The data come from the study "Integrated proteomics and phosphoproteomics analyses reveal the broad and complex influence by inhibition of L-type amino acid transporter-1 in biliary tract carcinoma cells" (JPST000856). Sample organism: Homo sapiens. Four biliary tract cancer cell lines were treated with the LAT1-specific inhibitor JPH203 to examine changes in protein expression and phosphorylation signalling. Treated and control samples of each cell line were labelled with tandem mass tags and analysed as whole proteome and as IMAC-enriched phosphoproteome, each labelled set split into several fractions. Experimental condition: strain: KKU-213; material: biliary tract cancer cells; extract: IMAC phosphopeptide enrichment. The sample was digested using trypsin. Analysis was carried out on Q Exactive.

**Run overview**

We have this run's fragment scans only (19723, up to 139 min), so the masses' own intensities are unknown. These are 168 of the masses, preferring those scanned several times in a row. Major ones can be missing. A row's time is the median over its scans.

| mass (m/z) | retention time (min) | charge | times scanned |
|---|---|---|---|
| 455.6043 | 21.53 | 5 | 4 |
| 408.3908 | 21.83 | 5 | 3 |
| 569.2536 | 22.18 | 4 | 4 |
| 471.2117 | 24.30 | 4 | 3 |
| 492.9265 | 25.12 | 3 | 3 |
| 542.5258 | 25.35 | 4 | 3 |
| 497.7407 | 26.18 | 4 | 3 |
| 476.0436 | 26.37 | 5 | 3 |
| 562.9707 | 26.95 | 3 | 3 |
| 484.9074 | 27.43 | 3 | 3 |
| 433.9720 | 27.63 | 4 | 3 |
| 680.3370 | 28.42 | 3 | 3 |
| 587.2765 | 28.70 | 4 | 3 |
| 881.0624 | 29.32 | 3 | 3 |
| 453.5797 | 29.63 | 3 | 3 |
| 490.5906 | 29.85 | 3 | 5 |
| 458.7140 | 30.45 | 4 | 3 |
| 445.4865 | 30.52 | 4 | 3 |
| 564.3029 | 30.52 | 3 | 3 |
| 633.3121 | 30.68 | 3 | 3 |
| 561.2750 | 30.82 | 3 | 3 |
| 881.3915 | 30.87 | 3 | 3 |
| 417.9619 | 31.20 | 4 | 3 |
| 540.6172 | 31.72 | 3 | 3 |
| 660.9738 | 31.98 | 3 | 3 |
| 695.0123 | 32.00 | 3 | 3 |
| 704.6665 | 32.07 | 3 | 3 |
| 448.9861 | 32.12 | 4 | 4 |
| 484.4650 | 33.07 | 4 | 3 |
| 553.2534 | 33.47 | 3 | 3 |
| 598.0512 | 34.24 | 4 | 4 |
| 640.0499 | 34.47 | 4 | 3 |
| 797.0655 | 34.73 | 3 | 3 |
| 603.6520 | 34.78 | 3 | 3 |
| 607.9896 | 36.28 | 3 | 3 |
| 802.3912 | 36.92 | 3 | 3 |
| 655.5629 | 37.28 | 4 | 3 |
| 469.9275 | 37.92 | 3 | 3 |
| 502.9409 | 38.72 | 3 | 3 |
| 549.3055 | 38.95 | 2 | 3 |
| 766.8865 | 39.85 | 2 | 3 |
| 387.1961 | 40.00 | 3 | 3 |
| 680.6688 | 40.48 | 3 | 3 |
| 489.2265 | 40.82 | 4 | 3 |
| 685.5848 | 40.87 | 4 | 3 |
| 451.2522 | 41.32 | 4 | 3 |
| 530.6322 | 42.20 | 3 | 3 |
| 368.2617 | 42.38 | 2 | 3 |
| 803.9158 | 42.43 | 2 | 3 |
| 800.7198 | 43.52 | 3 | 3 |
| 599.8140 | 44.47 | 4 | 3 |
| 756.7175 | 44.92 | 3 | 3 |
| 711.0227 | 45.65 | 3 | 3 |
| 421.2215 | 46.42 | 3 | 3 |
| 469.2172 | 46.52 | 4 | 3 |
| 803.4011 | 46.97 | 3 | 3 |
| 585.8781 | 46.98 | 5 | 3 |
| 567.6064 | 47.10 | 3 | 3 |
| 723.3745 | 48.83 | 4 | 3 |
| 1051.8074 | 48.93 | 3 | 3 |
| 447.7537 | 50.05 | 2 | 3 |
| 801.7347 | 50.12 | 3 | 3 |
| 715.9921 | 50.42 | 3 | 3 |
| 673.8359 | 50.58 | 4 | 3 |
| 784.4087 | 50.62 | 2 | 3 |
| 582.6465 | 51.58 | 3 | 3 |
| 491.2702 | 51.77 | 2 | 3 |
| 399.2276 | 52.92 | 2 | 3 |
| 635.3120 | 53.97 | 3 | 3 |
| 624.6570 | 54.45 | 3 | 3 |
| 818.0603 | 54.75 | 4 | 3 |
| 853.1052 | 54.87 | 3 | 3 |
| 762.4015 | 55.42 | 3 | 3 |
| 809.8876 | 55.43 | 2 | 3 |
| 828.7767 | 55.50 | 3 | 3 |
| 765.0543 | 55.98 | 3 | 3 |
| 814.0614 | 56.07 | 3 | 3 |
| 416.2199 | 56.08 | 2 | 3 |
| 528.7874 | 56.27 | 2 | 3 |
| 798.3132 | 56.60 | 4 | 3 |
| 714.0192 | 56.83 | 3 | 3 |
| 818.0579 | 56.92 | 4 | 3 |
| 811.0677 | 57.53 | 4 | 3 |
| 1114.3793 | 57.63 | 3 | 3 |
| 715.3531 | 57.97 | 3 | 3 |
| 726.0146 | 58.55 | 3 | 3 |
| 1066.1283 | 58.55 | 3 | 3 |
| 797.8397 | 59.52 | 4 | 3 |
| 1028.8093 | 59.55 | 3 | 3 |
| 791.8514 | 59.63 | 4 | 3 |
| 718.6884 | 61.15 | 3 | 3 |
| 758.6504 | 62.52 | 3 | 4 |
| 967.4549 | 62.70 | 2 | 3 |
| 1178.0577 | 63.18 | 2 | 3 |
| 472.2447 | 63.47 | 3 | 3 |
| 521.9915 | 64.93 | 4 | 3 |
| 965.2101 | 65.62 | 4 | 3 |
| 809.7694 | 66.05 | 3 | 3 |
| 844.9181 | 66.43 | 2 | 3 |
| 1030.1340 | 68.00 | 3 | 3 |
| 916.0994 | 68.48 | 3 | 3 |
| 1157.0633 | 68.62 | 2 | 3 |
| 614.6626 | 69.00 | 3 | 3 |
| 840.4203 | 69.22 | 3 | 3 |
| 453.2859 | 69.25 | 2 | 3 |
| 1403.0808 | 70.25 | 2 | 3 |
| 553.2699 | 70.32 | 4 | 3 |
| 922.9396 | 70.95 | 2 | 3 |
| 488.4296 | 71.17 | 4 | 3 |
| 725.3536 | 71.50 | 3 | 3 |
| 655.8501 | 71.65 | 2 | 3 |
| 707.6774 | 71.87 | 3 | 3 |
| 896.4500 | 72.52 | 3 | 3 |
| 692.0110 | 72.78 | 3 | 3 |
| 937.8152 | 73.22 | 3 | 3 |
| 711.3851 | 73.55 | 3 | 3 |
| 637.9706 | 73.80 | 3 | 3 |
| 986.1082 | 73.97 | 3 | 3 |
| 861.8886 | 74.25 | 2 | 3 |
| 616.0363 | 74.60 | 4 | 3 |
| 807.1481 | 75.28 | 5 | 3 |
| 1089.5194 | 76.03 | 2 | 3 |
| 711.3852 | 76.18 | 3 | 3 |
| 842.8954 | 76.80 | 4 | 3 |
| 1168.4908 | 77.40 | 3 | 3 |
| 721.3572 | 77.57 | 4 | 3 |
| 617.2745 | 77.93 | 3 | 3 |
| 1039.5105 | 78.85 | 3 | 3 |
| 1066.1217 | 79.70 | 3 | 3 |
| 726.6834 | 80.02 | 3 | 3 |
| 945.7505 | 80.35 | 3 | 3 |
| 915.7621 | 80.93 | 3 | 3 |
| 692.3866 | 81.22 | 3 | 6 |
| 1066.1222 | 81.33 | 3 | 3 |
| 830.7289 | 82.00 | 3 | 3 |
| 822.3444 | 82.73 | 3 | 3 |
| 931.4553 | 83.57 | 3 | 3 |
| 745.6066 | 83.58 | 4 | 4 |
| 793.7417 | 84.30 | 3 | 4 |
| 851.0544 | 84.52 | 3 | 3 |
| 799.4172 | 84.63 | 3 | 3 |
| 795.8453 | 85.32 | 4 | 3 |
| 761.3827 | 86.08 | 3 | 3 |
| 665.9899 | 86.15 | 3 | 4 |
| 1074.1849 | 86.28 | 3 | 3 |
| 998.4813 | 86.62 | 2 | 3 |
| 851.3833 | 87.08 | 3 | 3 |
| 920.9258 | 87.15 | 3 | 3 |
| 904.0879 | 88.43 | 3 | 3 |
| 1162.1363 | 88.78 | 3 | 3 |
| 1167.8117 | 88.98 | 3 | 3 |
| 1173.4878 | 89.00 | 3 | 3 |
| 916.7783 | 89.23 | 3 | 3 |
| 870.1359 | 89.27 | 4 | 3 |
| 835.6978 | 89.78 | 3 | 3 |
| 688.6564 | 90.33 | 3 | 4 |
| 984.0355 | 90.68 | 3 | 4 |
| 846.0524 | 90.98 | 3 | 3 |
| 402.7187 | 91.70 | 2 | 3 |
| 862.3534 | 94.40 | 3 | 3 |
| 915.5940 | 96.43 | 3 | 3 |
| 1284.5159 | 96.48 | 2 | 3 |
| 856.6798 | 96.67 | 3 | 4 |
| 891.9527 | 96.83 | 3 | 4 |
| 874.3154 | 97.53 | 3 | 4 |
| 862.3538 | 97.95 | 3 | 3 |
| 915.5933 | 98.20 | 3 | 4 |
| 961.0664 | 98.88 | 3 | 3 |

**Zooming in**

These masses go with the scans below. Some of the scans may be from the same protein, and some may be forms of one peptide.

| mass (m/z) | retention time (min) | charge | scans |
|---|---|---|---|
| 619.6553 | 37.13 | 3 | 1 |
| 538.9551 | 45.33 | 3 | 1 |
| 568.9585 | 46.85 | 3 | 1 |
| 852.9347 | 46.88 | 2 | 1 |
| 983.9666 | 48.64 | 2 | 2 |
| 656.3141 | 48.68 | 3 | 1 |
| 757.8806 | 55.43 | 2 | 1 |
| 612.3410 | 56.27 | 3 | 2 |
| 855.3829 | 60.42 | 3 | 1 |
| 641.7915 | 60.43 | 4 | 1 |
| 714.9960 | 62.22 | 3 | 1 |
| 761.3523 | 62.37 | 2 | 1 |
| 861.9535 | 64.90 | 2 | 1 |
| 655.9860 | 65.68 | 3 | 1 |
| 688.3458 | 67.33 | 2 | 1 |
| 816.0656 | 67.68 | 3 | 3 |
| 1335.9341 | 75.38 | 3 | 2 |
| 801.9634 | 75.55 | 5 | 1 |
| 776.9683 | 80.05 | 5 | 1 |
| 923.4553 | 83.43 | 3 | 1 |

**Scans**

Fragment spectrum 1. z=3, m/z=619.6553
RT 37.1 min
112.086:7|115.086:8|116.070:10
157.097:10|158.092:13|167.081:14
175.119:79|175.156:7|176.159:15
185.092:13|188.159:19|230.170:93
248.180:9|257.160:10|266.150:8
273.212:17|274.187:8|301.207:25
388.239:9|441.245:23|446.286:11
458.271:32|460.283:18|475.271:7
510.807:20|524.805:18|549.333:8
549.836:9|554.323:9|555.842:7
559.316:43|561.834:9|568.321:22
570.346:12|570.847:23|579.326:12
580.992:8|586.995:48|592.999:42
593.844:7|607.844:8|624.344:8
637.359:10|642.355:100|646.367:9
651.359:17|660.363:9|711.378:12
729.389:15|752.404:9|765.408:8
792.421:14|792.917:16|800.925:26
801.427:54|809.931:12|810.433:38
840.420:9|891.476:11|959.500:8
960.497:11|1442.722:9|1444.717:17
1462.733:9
Best candidate: [+229.1629]-ASSSK[+229.1629]ES[+79.9663]PSPSVR
ID confidence: confident, 99%
Protein: Coiled-coil and C2 domain-containing protein 1B (CC2D1B, Q5T0F9)
Interpreted peaks:
ion	m/z
y1	175.119
y2	274.187
y4	458.271
y6	642.355
b1	301.207
b2	388.239
b3	475.271
b5²⁺	460.283
b6²⁺	524.805
y1-NH3	158.092
y2-NH3	257.160
y4-NH3	441.245
y6-H2O	624.344
y7-H3PO4	711.378
y8-H3PO4	840.420
b7-H3PO4²⁺	559.316
b8-H3PO4²⁺	607.844
b9-H3PO4²⁺	651.359
a1	273.212
prec-H3PO4³⁺	586.995
int(PS-CO)	157.097
int(PS-H2O)	167.081
int(PS)	185.092
R-NH3 immonium	112.086
intact tag	230.170

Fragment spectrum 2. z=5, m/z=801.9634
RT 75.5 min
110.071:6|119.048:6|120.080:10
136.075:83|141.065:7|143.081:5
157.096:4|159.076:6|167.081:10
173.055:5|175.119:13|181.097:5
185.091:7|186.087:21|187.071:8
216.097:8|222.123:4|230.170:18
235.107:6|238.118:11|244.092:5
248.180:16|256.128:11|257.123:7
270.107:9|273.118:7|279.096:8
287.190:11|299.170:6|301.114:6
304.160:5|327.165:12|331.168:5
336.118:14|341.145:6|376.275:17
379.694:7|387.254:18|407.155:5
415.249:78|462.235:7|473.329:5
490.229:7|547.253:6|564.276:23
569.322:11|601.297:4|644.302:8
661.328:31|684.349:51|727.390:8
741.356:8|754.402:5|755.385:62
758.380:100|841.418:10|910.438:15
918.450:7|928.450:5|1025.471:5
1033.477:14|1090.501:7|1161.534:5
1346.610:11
Best candidate: [+229.1629]-GQPGN[+0.9840]AY[+79.9663]DGAGQPSAAYLSMSQGAVANANSTPPPYER with an M+1 precursor
ID confidence: leaning, 80%
Also possible: [+229.1629]-GQPGNAYDGAGQPSAAYLSMSQGAVANANST[+79.9663]PPPYER with an M+2 precursor, doubtful, 10%; something else, doubtful, 10%
Protein: RNA-binding protein 14 (RBM14, Q96PK6)
Interpreted peaks (best match):
ion	m/z
y1	175.119
y2	304.160
y4	564.276
y5	661.328
y5²⁺	331.168
y6	758.380
y6²⁺	379.694
b1	287.190
b2	415.249
b4	569.322
b5	684.349
b6	755.385
y4-NH3	547.253
y5-NH3	644.302
y6-NH3	741.356
y7-H2O	841.418
y8-H2O	928.450
a2	387.254
a6	727.390
int(SA-H2O)	141.065
int(AA)	143.081
int(PS-CO)	157.096
int(SA)	159.076
int(PS-H2O)	167.081
int(GN[+0.9840])	173.055
int(PS)	185.091
int(GQ)	186.087
int(N[+0.9840]A)	187.071
int(SQ)	216.097
int(AY)	235.107
int(PSA-H2O)	238.118
int(GN[+0.9840]A)	244.092
int(PSA)	256.128
int(AGQ)	257.123
int(PGN[+0.9840])	270.107
int(SQG)	273.118
int(GAVA)	299.170
int(DGAG)	301.114
int(PSAA)	327.165
int(PGN[+0.9840]A)	341.145
int(PSAAY)	490.229
Y immonium	136.075
intact tag	230.170

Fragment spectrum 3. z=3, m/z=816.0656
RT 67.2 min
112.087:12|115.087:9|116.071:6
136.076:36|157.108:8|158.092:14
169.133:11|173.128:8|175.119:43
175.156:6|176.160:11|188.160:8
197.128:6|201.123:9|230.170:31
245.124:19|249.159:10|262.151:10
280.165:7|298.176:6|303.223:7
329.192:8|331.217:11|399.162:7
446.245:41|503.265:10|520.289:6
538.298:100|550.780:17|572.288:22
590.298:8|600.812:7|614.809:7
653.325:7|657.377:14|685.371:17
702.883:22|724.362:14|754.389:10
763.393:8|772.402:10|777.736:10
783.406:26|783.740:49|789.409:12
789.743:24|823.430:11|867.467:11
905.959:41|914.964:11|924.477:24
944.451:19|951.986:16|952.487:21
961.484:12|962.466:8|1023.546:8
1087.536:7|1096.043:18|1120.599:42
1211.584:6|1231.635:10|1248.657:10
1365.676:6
Best candidate: [+229.1629]-TDGSIS[+79.9663]GDRQPVTVADYISR
ID confidence: fairly confident, 85%
Also possible: [+229.1629]-TDGS[+79.9663]ISGDRQPVTVADYISR, doubtful, 10%
Same sequence; the site is what is uncertain.
Protein: RNA-binding protein FXR2 (FXR2, P51116)
Interpreted peaks (best match):
ion	m/z
y1	175.119
y2	262.151
y4	538.298
y5	653.325
y6	724.362
y7	823.430
y8	924.477
y9	1023.546
y10	1120.599
y11	1248.657
y12²⁺	702.883
b1	331.217
b2	446.245
b3	503.265
b4	590.298
y1-H2O	157.108
y1-NH3	158.092
y2-NH3	245.124
y4-H2O	520.289
y11-NH3	1231.635
y18-H3PO4²⁺	951.986
b4-H2O	572.288
b5-H2O	685.371
b6-H3PO4	772.402
b8-H3PO4	944.451
b9-H3PO4²⁺	550.780
b10-H3PO4²⁺	614.809
b13-H3PO4²⁺	763.393
b16-H3PO4²⁺	905.959
a1	303.223
prec-H3PO4³⁺	783.406
int(PV-CO)	169.133
int(SI-CO)	173.128
int(PV)	197.128
int(SI)	201.123
int(PVT-H2O)	280.165
int(PVT)	298.176
R-NH3 immonium	112.087
Y immonium	136.076
intact tag	230.170
prec-H3PO4³⁺ isotope	783.740
y18-H3PO4²⁺ isotope	952.487

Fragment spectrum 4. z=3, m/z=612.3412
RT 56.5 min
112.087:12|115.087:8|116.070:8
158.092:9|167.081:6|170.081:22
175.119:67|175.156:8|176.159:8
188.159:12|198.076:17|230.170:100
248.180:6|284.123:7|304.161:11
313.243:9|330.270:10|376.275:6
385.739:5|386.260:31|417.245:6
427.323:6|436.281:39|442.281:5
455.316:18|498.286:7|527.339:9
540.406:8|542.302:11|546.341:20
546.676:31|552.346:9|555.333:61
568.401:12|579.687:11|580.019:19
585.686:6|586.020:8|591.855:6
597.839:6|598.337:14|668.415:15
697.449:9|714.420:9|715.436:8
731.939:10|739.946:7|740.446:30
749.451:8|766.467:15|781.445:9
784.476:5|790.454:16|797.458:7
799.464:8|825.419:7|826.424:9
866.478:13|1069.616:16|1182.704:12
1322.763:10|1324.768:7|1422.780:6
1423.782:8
Best candidate: [+229.1629]-ET[+79.9663]ILEGHLGVTK[+229.1629]
ID confidence: leaning, 70%
Also possible: something else, doubtful, 30%
Protein: Ubiquitin carboxyl-terminal hydrolase 9X (USP9X, Q93008), if the peptide is right
Interpreted peaks:
ion	m/z
y1	376.275
y6²⁺	442.281
y8	1069.616
y9	1182.704
y9²⁺	591.855
b3-H3PO4	555.333
b4-H3PO4	668.415
b5-H3PO4	797.458
prec-H3PO4³⁺	579.687
intact tag	230.170
prec-H3PO4³⁺ isotope	580.019

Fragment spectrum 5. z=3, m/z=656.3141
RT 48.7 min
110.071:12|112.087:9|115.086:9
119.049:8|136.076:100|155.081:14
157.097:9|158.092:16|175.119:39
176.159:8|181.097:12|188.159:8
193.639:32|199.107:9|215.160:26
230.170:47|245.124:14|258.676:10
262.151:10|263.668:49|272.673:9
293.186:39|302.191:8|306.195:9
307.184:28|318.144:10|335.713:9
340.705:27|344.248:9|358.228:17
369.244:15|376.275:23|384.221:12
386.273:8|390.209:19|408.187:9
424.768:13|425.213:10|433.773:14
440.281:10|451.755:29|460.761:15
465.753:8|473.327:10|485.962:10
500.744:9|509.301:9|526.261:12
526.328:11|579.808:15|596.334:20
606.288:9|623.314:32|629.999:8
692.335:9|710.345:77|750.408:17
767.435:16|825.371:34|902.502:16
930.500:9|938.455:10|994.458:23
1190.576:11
Best candidate: [+229.1629]-RASS[+79.9663]PGYIDSPTYSR with an M+1 precursor
ID confidence: leaning, 80%
Also possible: [+229.1629]-RAS[+79.9663]SPGYIDSPTYSR with an M+1 precursor, doubtful, 20%
Same sequence; the site is what is uncertain.
Protein: Actin-binding LIM protein 3 (ABLIM3, O94929)
Interpreted peaks (best match):
ion	m/z
y1	175.119
y2	262.151
y3	425.213
y4	526.261
y5	623.314
y6	710.345
y7	825.371
y8	938.455
b1	386.273
b1²⁺	193.639
b3²⁺	272.673
y1-NH3	158.092
y2-NH3	245.124
y3-NH3	408.187
y5-NH3	606.288
y6-H2O	692.335
b2-NH3	440.281
b3-H2O	526.328
b3-H2O²⁺	263.668
b4-H3PO4²⁺	307.184
b6-H3PO4	767.435
b6-H3PO4²⁺	384.221
b7-H3PO4	930.500
b7-H3PO4²⁺	465.753
b9-H3PO4²⁺	579.808
int(PG)	155.081
int(PT-H2O)	181.097
int(PT)	199.107
int(PGY)	318.144
R-NH3 immonium	112.087
Y immonium	136.076
intact tag	230.170

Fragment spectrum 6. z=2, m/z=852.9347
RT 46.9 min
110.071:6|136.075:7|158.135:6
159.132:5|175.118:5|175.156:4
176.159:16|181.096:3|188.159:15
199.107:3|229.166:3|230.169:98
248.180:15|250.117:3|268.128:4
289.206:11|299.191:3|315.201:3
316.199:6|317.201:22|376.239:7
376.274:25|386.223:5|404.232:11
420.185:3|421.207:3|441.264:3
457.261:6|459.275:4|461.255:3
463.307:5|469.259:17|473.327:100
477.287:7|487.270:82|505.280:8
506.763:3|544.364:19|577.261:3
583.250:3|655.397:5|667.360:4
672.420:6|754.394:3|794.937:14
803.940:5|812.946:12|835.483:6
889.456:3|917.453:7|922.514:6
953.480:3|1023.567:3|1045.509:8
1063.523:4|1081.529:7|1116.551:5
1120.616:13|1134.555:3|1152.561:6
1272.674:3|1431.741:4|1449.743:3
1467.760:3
Best candidate: [+229.1629]-SST[+79.9663]PTSYQAPK[+229.1629]
ID confidence: confident, 98%
Protein: Actin-binding LIM protein 3 (ABLIM3, O94929)
Interpreted peaks:
ion	m/z
y1	376.274
y2	473.327
y3	544.364
y4	672.420
y5	835.483
y6	922.514
y7	1023.567
y8	1120.616
b1	317.201
b2	404.232
y4-NH3	655.397
b2-H2O	386.223
b3-H3PO4	487.270
b8-H3PO4	1063.523
b9-H3PO4	1134.555
a1	289.206
a2	376.239
prec-H3PO4²⁺	803.940
int(PT-H2O)	181.096
int(PT)	199.107
int(PTSYQ)	577.261
Y immonium	136.075
intact tag	230.169

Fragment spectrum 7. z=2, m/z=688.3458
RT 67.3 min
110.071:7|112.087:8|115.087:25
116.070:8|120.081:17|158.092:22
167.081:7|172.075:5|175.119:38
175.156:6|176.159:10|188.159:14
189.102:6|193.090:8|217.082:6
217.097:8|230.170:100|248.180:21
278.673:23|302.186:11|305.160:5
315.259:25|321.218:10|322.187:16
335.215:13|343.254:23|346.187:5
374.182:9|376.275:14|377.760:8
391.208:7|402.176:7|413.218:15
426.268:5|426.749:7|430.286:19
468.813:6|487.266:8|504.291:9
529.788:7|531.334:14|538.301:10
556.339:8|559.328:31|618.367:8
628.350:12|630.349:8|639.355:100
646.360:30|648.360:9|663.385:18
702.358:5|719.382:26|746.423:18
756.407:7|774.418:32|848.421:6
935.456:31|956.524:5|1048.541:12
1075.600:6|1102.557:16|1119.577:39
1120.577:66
Best candidate: [+229.1629]-LSESQLS[+79.9663]FR
ID confidence: confident, 99%
Protein: RNA-binding protein 14 (RBM14, Q96PK6)
Interpreted peaks:
ion	m/z
y1	175.119
y2	322.187
b1	343.254
b2	430.286
b3	559.328
b4	646.360
b5	774.418
y1-NH3	158.092
y2-NH3	305.160
y3-H3PO4	391.208
y4-H3PO4	504.291
y6-H3PO4	719.382
y7-H3PO4	848.421
y8-H3PO4	935.456
b4-H2O	628.350
b5-H2O	756.407
b7-H3PO4	956.524
a1	315.259
a3	531.334
a4	618.367
a5	746.423
prec-H3PO4²⁺	639.355
int(SE)	217.082
R-NH3 immonium	112.087
F immonium	120.081
intact tag	230.170

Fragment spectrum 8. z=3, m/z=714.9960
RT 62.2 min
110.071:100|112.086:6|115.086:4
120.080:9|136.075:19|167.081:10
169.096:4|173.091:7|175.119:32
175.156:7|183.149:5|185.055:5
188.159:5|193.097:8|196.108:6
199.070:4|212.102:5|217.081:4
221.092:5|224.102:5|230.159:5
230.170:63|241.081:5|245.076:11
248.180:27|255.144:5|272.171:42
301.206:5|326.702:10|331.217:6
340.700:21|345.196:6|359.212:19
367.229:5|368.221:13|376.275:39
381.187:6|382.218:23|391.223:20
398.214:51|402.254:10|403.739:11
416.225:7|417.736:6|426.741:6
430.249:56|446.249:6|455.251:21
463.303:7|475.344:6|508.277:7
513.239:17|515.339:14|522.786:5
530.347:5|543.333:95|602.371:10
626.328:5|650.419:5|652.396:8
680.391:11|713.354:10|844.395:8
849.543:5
Best candidate: [+229.1629]-EALHTAGY[+79.9663]EMSLNGSPR with an M+1 precursor
ID confidence: tentative, 60%
Also possible: [+229.1629]-EALHTAGY[+79.9663]EMSLN[+0.9840]GSPR, doubtful, 25%; [+229.1629]-EALHT[+79.9663]AGYEMSLNGSPR with an M+1 precursor, doubtful, 5%
Protein: Actin-binding LIM protein 3 (ABLIM3, O94929)
Interpreted peaks (best match):
ion	m/z
y1	175.119
y2	272.171
y4	416.225
b1	359.212
b2	430.249
b3	543.333
b4	680.391
b4²⁺	340.700
b5²⁺	391.223
b6²⁺	426.741
b7²⁺	455.251
y2-NH3	255.144
y4-H2O	398.214
y5-NH3	513.239
y6-NH3	626.328
y7-NH3	713.354
y8-NH3	844.395
b5-H2O²⁺	382.218
b6-H2O²⁺	417.736
b7-H2O²⁺	446.249
a1	331.217
a2	402.254
a3	515.339
a4	652.396
int(TA)	173.091
H immonium	110.071
R-NH3 immonium	112.086
Y immonium	136.075
intact tag	230.170

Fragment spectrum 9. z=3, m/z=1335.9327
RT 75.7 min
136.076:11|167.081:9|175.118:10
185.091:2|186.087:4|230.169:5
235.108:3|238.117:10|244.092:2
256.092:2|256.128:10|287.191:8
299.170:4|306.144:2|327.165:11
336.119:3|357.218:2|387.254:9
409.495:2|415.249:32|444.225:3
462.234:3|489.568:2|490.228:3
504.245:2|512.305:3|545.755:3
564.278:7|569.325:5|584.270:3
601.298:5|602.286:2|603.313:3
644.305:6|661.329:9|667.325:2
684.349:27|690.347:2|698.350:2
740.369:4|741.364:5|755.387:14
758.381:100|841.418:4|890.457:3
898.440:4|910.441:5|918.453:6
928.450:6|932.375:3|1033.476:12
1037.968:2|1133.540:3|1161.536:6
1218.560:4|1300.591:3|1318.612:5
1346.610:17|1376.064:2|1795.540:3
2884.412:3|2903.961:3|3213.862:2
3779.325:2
Best candidate: [+229.1629]-GQPGN[+0.9840]AY[+79.9663]DGAGQPSAAYLSMSQGAVANANSTPPPYER with an M+1 precursor
ID confidence: fairly confident, 90%
Protein: RNA-binding protein 14 (RBM14, Q96PK6)
Interpreted peaks:
ion	m/z
y1	175.118
y4	564.278
y5	661.329
y6	758.381
b1	287.191
b2	415.249
b3	512.305
b4	569.325
b5	684.349
b6	755.387
y5-NH3	644.305
y6-H2O	740.369
y7-H2O	841.418
y8-H2O	928.450
b5-NH3	667.325
a2	387.254
int(PS-H2O)	167.081
int(PS)	185.091
int(GQ)	186.087
int(AY)	235.108
int(PSA-H2O)	238.117
int(GN[+0.9840]A)	244.092
int(PSA)	256.128
int(GAVA)	299.170
int(AAY)	306.144
int(PSAA)	327.165
int(PSAAY)	490.228
int(PPPYE)	584.270
int(PSAAYL)	603.313
Y immonium	136.076
intact tag	230.169

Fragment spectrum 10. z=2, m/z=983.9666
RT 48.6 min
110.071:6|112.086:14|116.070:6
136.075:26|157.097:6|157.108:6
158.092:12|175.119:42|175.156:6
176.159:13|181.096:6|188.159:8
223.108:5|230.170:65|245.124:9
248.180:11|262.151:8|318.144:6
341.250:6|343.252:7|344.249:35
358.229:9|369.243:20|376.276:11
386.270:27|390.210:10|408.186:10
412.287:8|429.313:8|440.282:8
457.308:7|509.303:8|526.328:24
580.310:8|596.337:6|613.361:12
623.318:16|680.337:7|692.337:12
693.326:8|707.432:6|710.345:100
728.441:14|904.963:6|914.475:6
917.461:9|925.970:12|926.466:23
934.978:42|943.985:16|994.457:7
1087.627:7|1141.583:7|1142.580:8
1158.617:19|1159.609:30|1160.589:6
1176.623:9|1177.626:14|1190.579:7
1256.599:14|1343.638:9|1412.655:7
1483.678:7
Best candidate: [+229.1629]-RAS[+79.9663]SPGYIDSPTYSR with an M+1 precursor
ID confidence: leaning, 75%
Also possible: [+229.1629]-RASS[+79.9663]PGYIDSPTYSR with an M+1 precursor, doubtful, 20%
Same sequence; the site is what is uncertain.
Protein: Actin-binding LIM protein 3 (ABLIM3, O94929)
Interpreted peaks (best match):
ion	m/z
y1	175.119
y2	262.151
y5	623.318
y6	710.345
b1	386.270
b2	457.308
b9	1256.599
b10	1343.638
y1-H2O	157.108
y1-NH3	158.092
y2-NH3	245.124
y3-NH3	408.186
y6-H2O	692.337
b2-NH3	440.282
b3-H3PO4	526.328
b4-H3PO4	613.361
b4-H2O	693.326
b9-H3PO4	1158.617
a2	429.313
int(PGY)	318.144
R-NH3 immonium	112.086
Y immonium	136.075
intact tag	230.170

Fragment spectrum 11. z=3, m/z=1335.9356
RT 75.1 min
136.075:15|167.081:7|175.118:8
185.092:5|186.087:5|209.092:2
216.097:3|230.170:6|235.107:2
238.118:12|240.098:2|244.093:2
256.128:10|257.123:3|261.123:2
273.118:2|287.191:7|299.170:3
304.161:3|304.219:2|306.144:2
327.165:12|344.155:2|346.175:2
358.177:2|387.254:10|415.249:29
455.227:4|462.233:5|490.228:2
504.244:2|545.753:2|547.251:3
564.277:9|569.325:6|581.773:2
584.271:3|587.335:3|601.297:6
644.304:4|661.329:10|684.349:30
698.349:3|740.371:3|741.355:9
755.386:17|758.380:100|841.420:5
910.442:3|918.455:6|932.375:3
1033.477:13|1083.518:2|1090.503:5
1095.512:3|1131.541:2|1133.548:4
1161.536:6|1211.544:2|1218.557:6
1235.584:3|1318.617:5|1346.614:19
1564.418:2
Best candidate: [+229.1629]-GQPGN[+0.9840]AYDGAGQPSAAYLSMS[+79.9663]QGAVANANSTPPPYER with an M+1 precursor
ID confidence: fairly confident, 90%
Protein: RNA-binding protein 14 (RBM14, Q96PK6)
Interpreted peaks:
ion	m/z
y1	175.118
y2	304.161
y4	564.277
y5	661.329
y6	758.380
y10	1131.541
b1	287.191
b2	415.249
b4	569.325
b5	684.349
b6	755.386
b7	918.455
b8	1033.477
b9	1090.503
b10	1161.536
b11	1218.557
b12	1346.614
y4-NH3	547.251
y5-NH3	644.304
y6-H2O	740.371
y6-NH3	741.355
y7-H2O	841.420
a2	387.254
a12	1318.617
int(PS-H2O)	167.081
int(PS)	185.092
int(GQ)	186.087
int(AY)	235.107
int(PSA-H2O)	238.118
int(GN[+0.9840]A)	244.093
int(PSA)	256.128
int(AGQ)	257.123
int(PY)	261.123
int(ANS)	273.118
int(GAVA)	299.170
int(AAY)	306.144
int(PSAA)	327.165
int(PPY)	358.177
int(PPPY)	455.227
int(PSAAY)	490.228
int(PPPYE)	584.271
Y immonium	136.075
intact tag	230.170

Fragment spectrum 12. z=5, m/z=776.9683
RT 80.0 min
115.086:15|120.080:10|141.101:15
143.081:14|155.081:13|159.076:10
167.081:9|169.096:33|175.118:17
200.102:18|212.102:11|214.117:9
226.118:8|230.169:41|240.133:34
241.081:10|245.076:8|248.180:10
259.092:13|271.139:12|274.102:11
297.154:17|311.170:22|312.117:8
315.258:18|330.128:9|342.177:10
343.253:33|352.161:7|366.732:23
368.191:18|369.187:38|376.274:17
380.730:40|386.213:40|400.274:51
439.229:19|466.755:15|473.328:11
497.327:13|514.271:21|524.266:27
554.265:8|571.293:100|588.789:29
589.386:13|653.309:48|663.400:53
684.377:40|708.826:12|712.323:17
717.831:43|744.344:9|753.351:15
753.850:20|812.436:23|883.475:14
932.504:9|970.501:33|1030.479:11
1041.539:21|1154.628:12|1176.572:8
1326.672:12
Best candidate: [+229.1629]-IGPPS[+79.9663]PGDDEEEAAAAAGAPAAAGATGDLASAQLGGAPNR
ID confidence: fairly confident, 90%
Protein: Transcription factor Sp3 (SP3, Q02447)
Interpreted peaks:
ion	m/z
y1	175.118
y3	386.213
y5	514.271
y6	571.293
y7	684.377
y8	812.436
y9	883.475
y10	970.501
y11	1041.539
y12	1154.628
y14	1326.672
b1	343.253
b2	400.274
b3	497.327
b8	1030.479
y3-NH3	369.187
y6-NH3	554.265
b5-H3PO4	663.400
b8-H3PO4	932.504
b10-H3PO4	1176.572
a1	315.258
int(AA-CO)	115.086
int(AP-CO)	141.101
int(AA)	143.081
int(GP)	155.081
int(TG)	159.076
int(AP)	169.096
int(AQ)	200.102
int(PN)	212.102
int(AAA)	214.117
int(GAP)	226.118
int(APA)	240.133
int(EE-H2O)	241.081
int(DE)	245.076
int(EE)	259.092
int(AAAG)	271.139
int(TGD)	274.102
int(AGAP)	297.154
int(APAA)	311.170
int(EEA-H2O)	312.117
int(EEA)	330.128
int(PAAAG)	368.191
int(PAAAGA)	439.229
intact tag	230.169

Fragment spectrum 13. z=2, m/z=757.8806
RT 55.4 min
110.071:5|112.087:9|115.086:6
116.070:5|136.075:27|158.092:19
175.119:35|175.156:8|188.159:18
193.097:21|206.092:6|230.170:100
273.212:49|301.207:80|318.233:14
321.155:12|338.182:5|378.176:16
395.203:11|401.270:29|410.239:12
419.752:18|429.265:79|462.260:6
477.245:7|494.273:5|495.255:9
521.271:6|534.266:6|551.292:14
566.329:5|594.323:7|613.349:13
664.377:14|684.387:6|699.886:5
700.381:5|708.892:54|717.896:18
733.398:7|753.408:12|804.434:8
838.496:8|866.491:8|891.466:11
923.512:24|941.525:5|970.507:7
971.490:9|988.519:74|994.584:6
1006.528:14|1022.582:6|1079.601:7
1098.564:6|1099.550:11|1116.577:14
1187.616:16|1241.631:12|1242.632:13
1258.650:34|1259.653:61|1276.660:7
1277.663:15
Best candidate: [+229.1629]-AQPSAS[+79.9663]LGVGYR
ID confidence: confident, 99%
Protein: RNA-binding protein 14 (RBM14, Q96PK6)
Interpreted peaks:
ion	m/z
y1	175.119
y2	338.182
y3	395.203
y4	494.273
y5	551.292
y6	664.377
b1	301.207
b2	429.265
b4	613.349
b5	684.387
y1-NH3	158.092
y2-NH3	321.155
y3-NH3	378.176
y4-NH3	477.245
y5-NH3	534.266
y7-H3PO4	733.398
y8-H3PO4	804.434
y9-H3PO4	891.466
y10-H3PO4	988.519
y11-H3PO4	1116.577
b6-H3PO4	753.408
b7-H3PO4	866.491
b8-H3PO4	923.512
b9-H3PO4	1022.582
b10-H3PO4	1079.601
a1	273.212
a2	401.270
prec-H3PO4²⁺	708.892
R-NH3 immonium	112.087
Y immonium	136.075
intact tag	230.170

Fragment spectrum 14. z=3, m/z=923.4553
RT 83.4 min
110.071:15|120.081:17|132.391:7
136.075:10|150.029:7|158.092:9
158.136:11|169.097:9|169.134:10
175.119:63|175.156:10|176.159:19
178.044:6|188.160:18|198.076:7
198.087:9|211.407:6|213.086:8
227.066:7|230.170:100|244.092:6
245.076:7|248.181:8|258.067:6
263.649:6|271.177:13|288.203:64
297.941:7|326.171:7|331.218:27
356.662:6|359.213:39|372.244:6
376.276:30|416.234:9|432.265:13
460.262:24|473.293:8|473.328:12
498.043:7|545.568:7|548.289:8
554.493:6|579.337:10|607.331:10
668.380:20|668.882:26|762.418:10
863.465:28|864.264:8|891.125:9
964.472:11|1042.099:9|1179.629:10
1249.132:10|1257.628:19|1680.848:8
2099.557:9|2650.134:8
Best candidate: [+229.1629]-ETFS[+79.9663]SAEGTVDK[+229.1629]DTTIMELR
ID confidence: tentative, 50%
Also possible: [+229.1629]-ETFSS[+79.9663]AEGTVDK[+229.1629]DTTIMELR, tentative, 40%; something else, doubtful, 10%
Same sequence; the site is what is uncertain.
Protein: Transcriptional regulator ATRX (ATRX, P46100)
Interpreted peaks (best match):
ion	m/z
y1	175.119
y2	288.203
y4	548.289
y6	762.418
y7	863.465
y9²⁺	668.380
b1	359.213
b2	460.262
b3	607.331
y1-NH3	158.092
y2-NH3	271.177
a1	331.218
a2	432.265
a3	579.337
int(DK[+229.1629])	473.293
F immonium	120.081
intact tag	230.170
y9²⁺ isotope	668.882

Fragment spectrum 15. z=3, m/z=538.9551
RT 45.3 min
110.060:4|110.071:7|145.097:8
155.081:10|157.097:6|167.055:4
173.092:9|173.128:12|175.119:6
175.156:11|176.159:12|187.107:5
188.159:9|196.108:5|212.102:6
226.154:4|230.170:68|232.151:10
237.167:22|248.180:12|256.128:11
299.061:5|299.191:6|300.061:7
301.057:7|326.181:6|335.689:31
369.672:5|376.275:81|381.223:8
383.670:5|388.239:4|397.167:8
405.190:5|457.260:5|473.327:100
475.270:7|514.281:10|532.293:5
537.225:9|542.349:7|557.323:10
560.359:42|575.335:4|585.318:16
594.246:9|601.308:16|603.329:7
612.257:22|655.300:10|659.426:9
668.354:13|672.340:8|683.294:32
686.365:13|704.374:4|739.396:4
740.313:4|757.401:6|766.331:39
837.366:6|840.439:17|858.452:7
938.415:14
Best candidate: [+229.1629]-S[+79.9663]GTGATATVSPK[+229.1629]
ID confidence: confident, 98%
Protein: Actin-histidine N-methyltransferase (SETD3, Q86TU7)
Interpreted peaks:
ion	m/z
y1	376.275
y2	473.327
y2²⁺	237.167
y3	560.359
y4	659.426
b1	397.167
b4	612.257
b5	683.294
y3-H2O	542.349
b3-H3PO4	457.260
b3-H2O	537.225
b4-H3PO4	514.281
b4-H2O	594.246
b5-H3PO4	585.318
b6-H3PO4	686.365
b6-H2O	766.331
b7-H3PO4	757.401
b7-H2O	837.366
b8-H3PO4	858.452
b8-H2O	938.415
a5	655.300
int(AT-CO)	145.097
int(AT-H2O)	155.081
int(AT)	173.092
int(VS)	187.107
intact tag	230.170

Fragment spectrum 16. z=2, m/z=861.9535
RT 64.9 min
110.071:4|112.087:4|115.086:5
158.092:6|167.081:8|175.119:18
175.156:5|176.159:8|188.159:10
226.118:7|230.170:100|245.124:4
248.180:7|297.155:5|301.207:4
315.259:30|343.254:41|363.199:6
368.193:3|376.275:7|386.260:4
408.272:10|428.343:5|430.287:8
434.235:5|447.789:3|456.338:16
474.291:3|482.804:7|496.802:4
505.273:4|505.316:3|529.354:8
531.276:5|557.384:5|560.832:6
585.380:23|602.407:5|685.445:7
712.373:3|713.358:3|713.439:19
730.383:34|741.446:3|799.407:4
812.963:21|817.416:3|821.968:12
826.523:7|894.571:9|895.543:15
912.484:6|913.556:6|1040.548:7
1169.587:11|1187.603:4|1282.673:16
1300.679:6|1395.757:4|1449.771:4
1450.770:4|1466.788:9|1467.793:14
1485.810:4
Best candidate: [+229.1629]-IIEQLS[+79.9663]PQAATSR
ID confidence: confident, 99%
Protein: DNA excision repair protein ERCC-6 (ERCC6, Q03468)
Interpreted peaks:
ion	m/z
y1	175.119
y3	363.199
y4	434.235
y5	505.273
y7	730.383
b1	343.254
b2	456.338
b3	585.380
b4	713.439
b5	826.523
y1-NH3	158.092
y2-NH3	245.124
y7-H2O	712.373
y7-NH3	713.358
y8-H3PO4	799.407
y9-H3PO4	912.484
y10-H3PO4	1040.548
y11-H3PO4	1169.587
y12-H3PO4	1282.673
b6-H3PO4	895.543
a1	315.259
a2	428.343
a3	557.384
a4	685.445
prec-H3PO4²⁺	812.963
int(PQ)	226.118
int(PQA)	297.155
int(PQAA)	368.193
R-NH3 immonium	112.087
intact tag	230.170

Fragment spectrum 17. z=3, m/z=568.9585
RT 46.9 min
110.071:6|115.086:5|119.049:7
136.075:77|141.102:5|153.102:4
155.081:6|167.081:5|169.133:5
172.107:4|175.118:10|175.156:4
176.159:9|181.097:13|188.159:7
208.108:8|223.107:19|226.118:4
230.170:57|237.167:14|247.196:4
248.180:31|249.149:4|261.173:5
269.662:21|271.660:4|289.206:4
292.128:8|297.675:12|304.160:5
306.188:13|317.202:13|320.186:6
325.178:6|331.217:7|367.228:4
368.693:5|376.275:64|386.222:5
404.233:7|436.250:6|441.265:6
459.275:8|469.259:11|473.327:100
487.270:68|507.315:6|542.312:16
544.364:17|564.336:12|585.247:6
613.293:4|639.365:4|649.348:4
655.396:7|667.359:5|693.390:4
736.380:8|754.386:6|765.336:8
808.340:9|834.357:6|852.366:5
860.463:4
Same neutral mass as scan 6, in a different charge state and at about the same time. Shared peaks include scan 6's b1, b2, y1, y2 and y3.
Best candidate: [+229.1629]-SST[+79.9663]PTSYQAPK[+229.1629]
ID confidence: fairly confident, 95%
Protein: Actin-binding LIM protein 3 (ABLIM3, O94929)
Interpreted peaks:
ion	m/z
y1	376.275
y2	473.327
y2²⁺	237.167
y3	544.364
b1	317.202
b2	404.233
b3	585.247
y4-NH3	655.396
b2-H2O	386.222
b3-H3PO4	487.270
b5-H2O	765.336
b6-H2O	852.366
a1	289.206
int(YQ)	292.128
Y immonium	136.075
intact tag	230.170

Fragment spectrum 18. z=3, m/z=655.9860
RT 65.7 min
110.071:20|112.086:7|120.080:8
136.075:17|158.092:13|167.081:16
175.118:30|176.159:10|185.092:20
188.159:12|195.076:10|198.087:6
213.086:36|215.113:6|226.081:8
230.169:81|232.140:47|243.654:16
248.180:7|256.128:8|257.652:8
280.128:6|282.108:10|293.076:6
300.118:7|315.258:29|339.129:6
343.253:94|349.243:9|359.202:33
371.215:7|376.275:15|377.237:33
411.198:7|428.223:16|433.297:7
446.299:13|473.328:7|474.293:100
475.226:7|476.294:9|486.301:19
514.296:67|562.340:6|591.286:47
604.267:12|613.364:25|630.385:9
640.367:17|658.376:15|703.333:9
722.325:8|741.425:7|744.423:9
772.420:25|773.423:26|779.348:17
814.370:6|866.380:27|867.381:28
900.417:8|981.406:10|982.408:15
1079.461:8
Best candidate: [+229.1629]-FHVQNLS[+79.9663]QVEQDGR
ID confidence: confident, 99%
Protein: Beta-2 adrenergic receptor (ADRB2, P07550)
Interpreted peaks:
ion	m/z
y1	175.118
y2	232.140
y4	475.226
y5	604.267
y6	703.333
b1	377.237
b2	514.296
b2²⁺	257.652
b3	613.364
b4	741.425
b4²⁺	371.215
y1-NH3	158.092
y2-NH3	215.113
y7-NH3	814.370
y8-H3PO4	900.417
a1	349.243
a2	486.301
H immonium	110.071
R-NH3 immonium	112.086
F immonium	120.080
intact tag	230.169

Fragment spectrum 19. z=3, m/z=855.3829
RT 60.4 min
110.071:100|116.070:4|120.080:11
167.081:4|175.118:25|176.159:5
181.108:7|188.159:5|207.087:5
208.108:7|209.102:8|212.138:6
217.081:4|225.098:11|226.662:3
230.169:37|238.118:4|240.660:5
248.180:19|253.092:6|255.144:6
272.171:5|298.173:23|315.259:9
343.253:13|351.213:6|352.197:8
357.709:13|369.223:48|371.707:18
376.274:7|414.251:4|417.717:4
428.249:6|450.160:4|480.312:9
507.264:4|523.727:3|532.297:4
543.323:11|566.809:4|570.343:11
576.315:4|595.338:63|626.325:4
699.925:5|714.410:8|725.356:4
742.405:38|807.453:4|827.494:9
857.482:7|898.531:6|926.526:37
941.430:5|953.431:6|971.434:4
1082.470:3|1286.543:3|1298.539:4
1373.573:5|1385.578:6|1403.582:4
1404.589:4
Best candidate: [+229.1629]-LHDFLAHSSEESEETSS[+79.9663]PPR
ID confidence: leaning, 70%
Also possible: [+229.1629]-LHDFLAHSSEESEET[+79.9663]SSPPR, doubtful, 10%; [+229.1629]-LHDFLAHSSEESEETS[+79.9663]SPPR, doubtful, 10%; something else, doubtful, 10%
Same sequence; the site is what is uncertain.
Protein: Transcriptional regulator ATRX (ATRX, P46100)
Interpreted peaks (best match):
ion	m/z
y1	175.118
y2	272.171
y3	369.223
b1	343.253
b2	480.312
b2²⁺	240.660
b3	595.338
b3²⁺	298.173
b4	742.405
b4²⁺	371.707
b5²⁺	428.249
b6	926.526
b7²⁺	532.297
y2-NH3	255.144
y3-H2O	351.213
y3-NH3	352.197
y6-H3PO4	626.325
y9-H3PO4	971.434
y13-H3PO4	1403.582
b8-H2O²⁺	566.809
a1	315.259
a4	714.410
a6	898.531
int(AH-CO)	181.108
int(HS-H2O)	207.087
int(AH)	209.102
int(SE)	217.081
int(HS)	225.098
int(HD)	253.092
H immonium	110.071
F immonium	120.080
intact tag	230.169
y13-H3PO4 isotope	1404.589

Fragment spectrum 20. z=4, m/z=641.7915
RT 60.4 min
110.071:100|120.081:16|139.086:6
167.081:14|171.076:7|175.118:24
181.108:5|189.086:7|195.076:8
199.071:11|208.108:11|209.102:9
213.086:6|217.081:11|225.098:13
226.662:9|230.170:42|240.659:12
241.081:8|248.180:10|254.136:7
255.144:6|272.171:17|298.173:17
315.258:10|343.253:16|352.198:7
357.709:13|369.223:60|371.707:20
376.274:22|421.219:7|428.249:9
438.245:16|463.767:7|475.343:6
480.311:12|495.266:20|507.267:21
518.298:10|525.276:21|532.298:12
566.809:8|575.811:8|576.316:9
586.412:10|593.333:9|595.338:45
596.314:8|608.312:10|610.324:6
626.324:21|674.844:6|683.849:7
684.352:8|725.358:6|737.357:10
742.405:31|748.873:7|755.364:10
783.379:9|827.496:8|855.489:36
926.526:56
Best candidate: [+229.1629]-LHDFLAHSSEESEETSS[+79.9663]PPR
ID confidence: fairly confident, 95%
Protein: Transcriptional regulator ATRX (ATRX, P46100)
Interpreted peaks:
ion	m/z
y1	175.118
y2	272.171
y3	369.223
b1	343.253
b2	480.311
b2²⁺	240.659
b3	595.338
b3²⁺	298.173
b4	742.405
b4²⁺	371.707
b5	855.489
b5²⁺	428.249
b6	926.526
b6²⁺	463.767
b7²⁺	532.298
b8²⁺	575.811
b10²⁺	683.849
y2-NH3	255.144
y3-NH3	352.198
y4-H3PO4	438.245
y5-H3PO4	525.276
y6-H3PO4	626.324
y7-H3PO4	755.364
b8-H2O²⁺	566.809
b9-H2O²⁺	610.324
b10-H2O²⁺	674.844
a1	315.258
a5	827.496
int(TS-H2O)	171.076
int(AH-CO)	181.108
int(TS)	189.086
int(SE-H2O)	199.071
int(AH)	209.102
int(SE)	217.081
int(HS)	225.098
H immonium	110.071
F immonium	120.081
intact tag	230.170
b8²⁺ isotope	576.316
b10²⁺ isotope	684.352

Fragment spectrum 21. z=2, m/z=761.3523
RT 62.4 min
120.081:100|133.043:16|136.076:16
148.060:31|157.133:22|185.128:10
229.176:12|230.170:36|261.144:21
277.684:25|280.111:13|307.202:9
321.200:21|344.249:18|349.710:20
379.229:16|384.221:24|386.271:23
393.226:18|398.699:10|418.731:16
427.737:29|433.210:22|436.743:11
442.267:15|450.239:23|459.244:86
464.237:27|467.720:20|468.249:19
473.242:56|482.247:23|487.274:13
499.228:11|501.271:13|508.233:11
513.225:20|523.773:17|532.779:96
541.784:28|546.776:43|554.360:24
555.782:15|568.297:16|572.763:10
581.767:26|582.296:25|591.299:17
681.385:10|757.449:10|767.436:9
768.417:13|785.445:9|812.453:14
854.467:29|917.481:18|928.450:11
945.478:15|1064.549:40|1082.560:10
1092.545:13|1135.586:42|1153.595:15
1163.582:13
Best candidate: [+229.1629]-RVS[+79.9663]SGSC[+57.0215]FALE
ID confidence: fairly confident, 95%
Also possible: [+229.1629]-RVSS[+79.9663]GSC[+57.0215]FALE, doubtful, 5%
Same sequence; the site is what is uncertain.
Protein: Mitochondrial carrier homolog 1 (MTCH1, Q9NZJ7)
Interpreted peaks (best match):
ion	m/z
y1	148.060
y2	261.144
b1	386.271
b5²⁺	398.699
b3-H3PO4	554.360
b5-H3PO4²⁺	349.710
b6-H3PO4	785.445
b6-H3PO4²⁺	393.226
b6-H2O²⁺	433.210
b7-H3PO4	945.478
b7-H3PO4²⁺	473.242
b7-H2O²⁺	513.225
b8-H3PO4	1092.545
b8-H3PO4²⁺	546.776
b9-H3PO4	1163.582
b9-H3PO4²⁺	582.296
F immonium	120.081
C(cam) immonium	133.043
intact tag	230.170

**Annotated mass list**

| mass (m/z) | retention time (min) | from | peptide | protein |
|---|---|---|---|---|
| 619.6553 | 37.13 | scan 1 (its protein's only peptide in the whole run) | [+229.1629]-ASSSK[+229.1629]ES[+79.9663]PSPSVR | CC2D1B (rests on one peptide) |
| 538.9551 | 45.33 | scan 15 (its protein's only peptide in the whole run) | [+229.1629]-S[+79.9663]GTGATATVSPK[+229.1629] | SETD3 (rests on one peptide) |
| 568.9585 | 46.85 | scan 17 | [+229.1629]-SST[+79.9663]PTSYQAPK[+229.1629] | ABLIM3 |
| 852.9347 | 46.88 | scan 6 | [+229.1629]-SST[+79.9663]PTSYQAPK[+229.1629] | ABLIM3 |
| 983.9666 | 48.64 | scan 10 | [+229.1629]-RAS[+79.9663]SPGYIDSPTYSR with an M+1 precursor (site uncertain) | ABLIM3 |
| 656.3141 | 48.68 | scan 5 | [+229.1629]-RASS[+79.9663]PGYIDSPTYSR with an M+1 precursor (site uncertain) | ABLIM3 |
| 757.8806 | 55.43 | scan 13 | [+229.1629]-AQPSAS[+79.9663]LGVGYR | RBM14 |
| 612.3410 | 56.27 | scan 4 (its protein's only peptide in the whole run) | [+229.1629]-ET[+79.9663]ILEGHLGVTK[+229.1629] (uncertain) | USP9X, if the peptide is right (rests on one peptide) |
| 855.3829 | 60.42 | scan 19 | [+229.1629]-LHDFLAHSSEESEETSS[+79.9663]PPR (site uncertain) | ATRX |
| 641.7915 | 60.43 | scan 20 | [+229.1629]-LHDFLAHSSEESEETSS[+79.9663]PPR | ATRX |
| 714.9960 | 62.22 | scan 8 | [+229.1629]-EALHTAGY[+79.9663]EMSLNGSPR with an M+1 precursor (modification uncertain) | ABLIM3 |
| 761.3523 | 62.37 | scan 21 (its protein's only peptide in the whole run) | [+229.1629]-RVS[+79.9663]SGSC[+57.0215]FALE (site uncertain) | MTCH1 (rests on one peptide) |
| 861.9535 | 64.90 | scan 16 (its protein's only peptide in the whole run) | [+229.1629]-IIEQLS[+79.9663]PQAATSR | ERCC6 (rests on one peptide) |
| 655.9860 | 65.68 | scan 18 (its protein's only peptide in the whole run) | [+229.1629]-FHVQNLS[+79.9663]QVEQDGR | ADRB2 (rests on one peptide) |
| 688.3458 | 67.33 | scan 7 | [+229.1629]-LSESQLS[+79.9663]FR | RBM14 |
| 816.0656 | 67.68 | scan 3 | [+229.1629]-TDGSIS[+79.9663]GDRQPVTVADYISR (site uncertain) | FXR2 |
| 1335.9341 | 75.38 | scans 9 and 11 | [+229.1629]-GQPGN[+0.9840]AYDGAGQPSAAYLSMS[+79.9663]QGAVANANSTPPPYER with an M+1 precursor | RBM14 |
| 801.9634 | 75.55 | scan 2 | [+229.1629]-GQPGN[+0.9840]AY[+79.9663]DGAGQPSAAYLSMSQGAVANANSTPPPYER with an M+1 precursor (modification uncertain) | RBM14 |
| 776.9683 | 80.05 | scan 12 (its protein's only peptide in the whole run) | [+229.1629]-IGPPS[+79.9663]PGDDEEEAAAAAGAPAAAGATGDLASAQLGGAPNR | SP3 (rests on one peptide) |
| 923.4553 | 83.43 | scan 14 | [+229.1629]-ETFS[+79.9663]SAEGTVDK[+229.1629]DTTIMELR (site uncertain) | ATRX |

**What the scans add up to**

- Scans 2, 7, 9, 11 and 13: 3 peptides of RNA-binding protein 14 (RBM14, Q96PK6). These scans cover residues 251-262, 542-578 and 617-625 of its 669 residues.
- Scans 5, 6, 8, 10 and 17: 3 peptides of Actin-binding LIM protein 3 (ABLIM3, O94929). These scans cover residues 370-384, 419-429 and 553-569 of its 683 residues.
- Scans 14, 19 and 20: 2 peptides of Transcriptional regulator ATRX (ATRX, P46100). These scans cover residues 18-37 and 886-905 of its 2492 residues.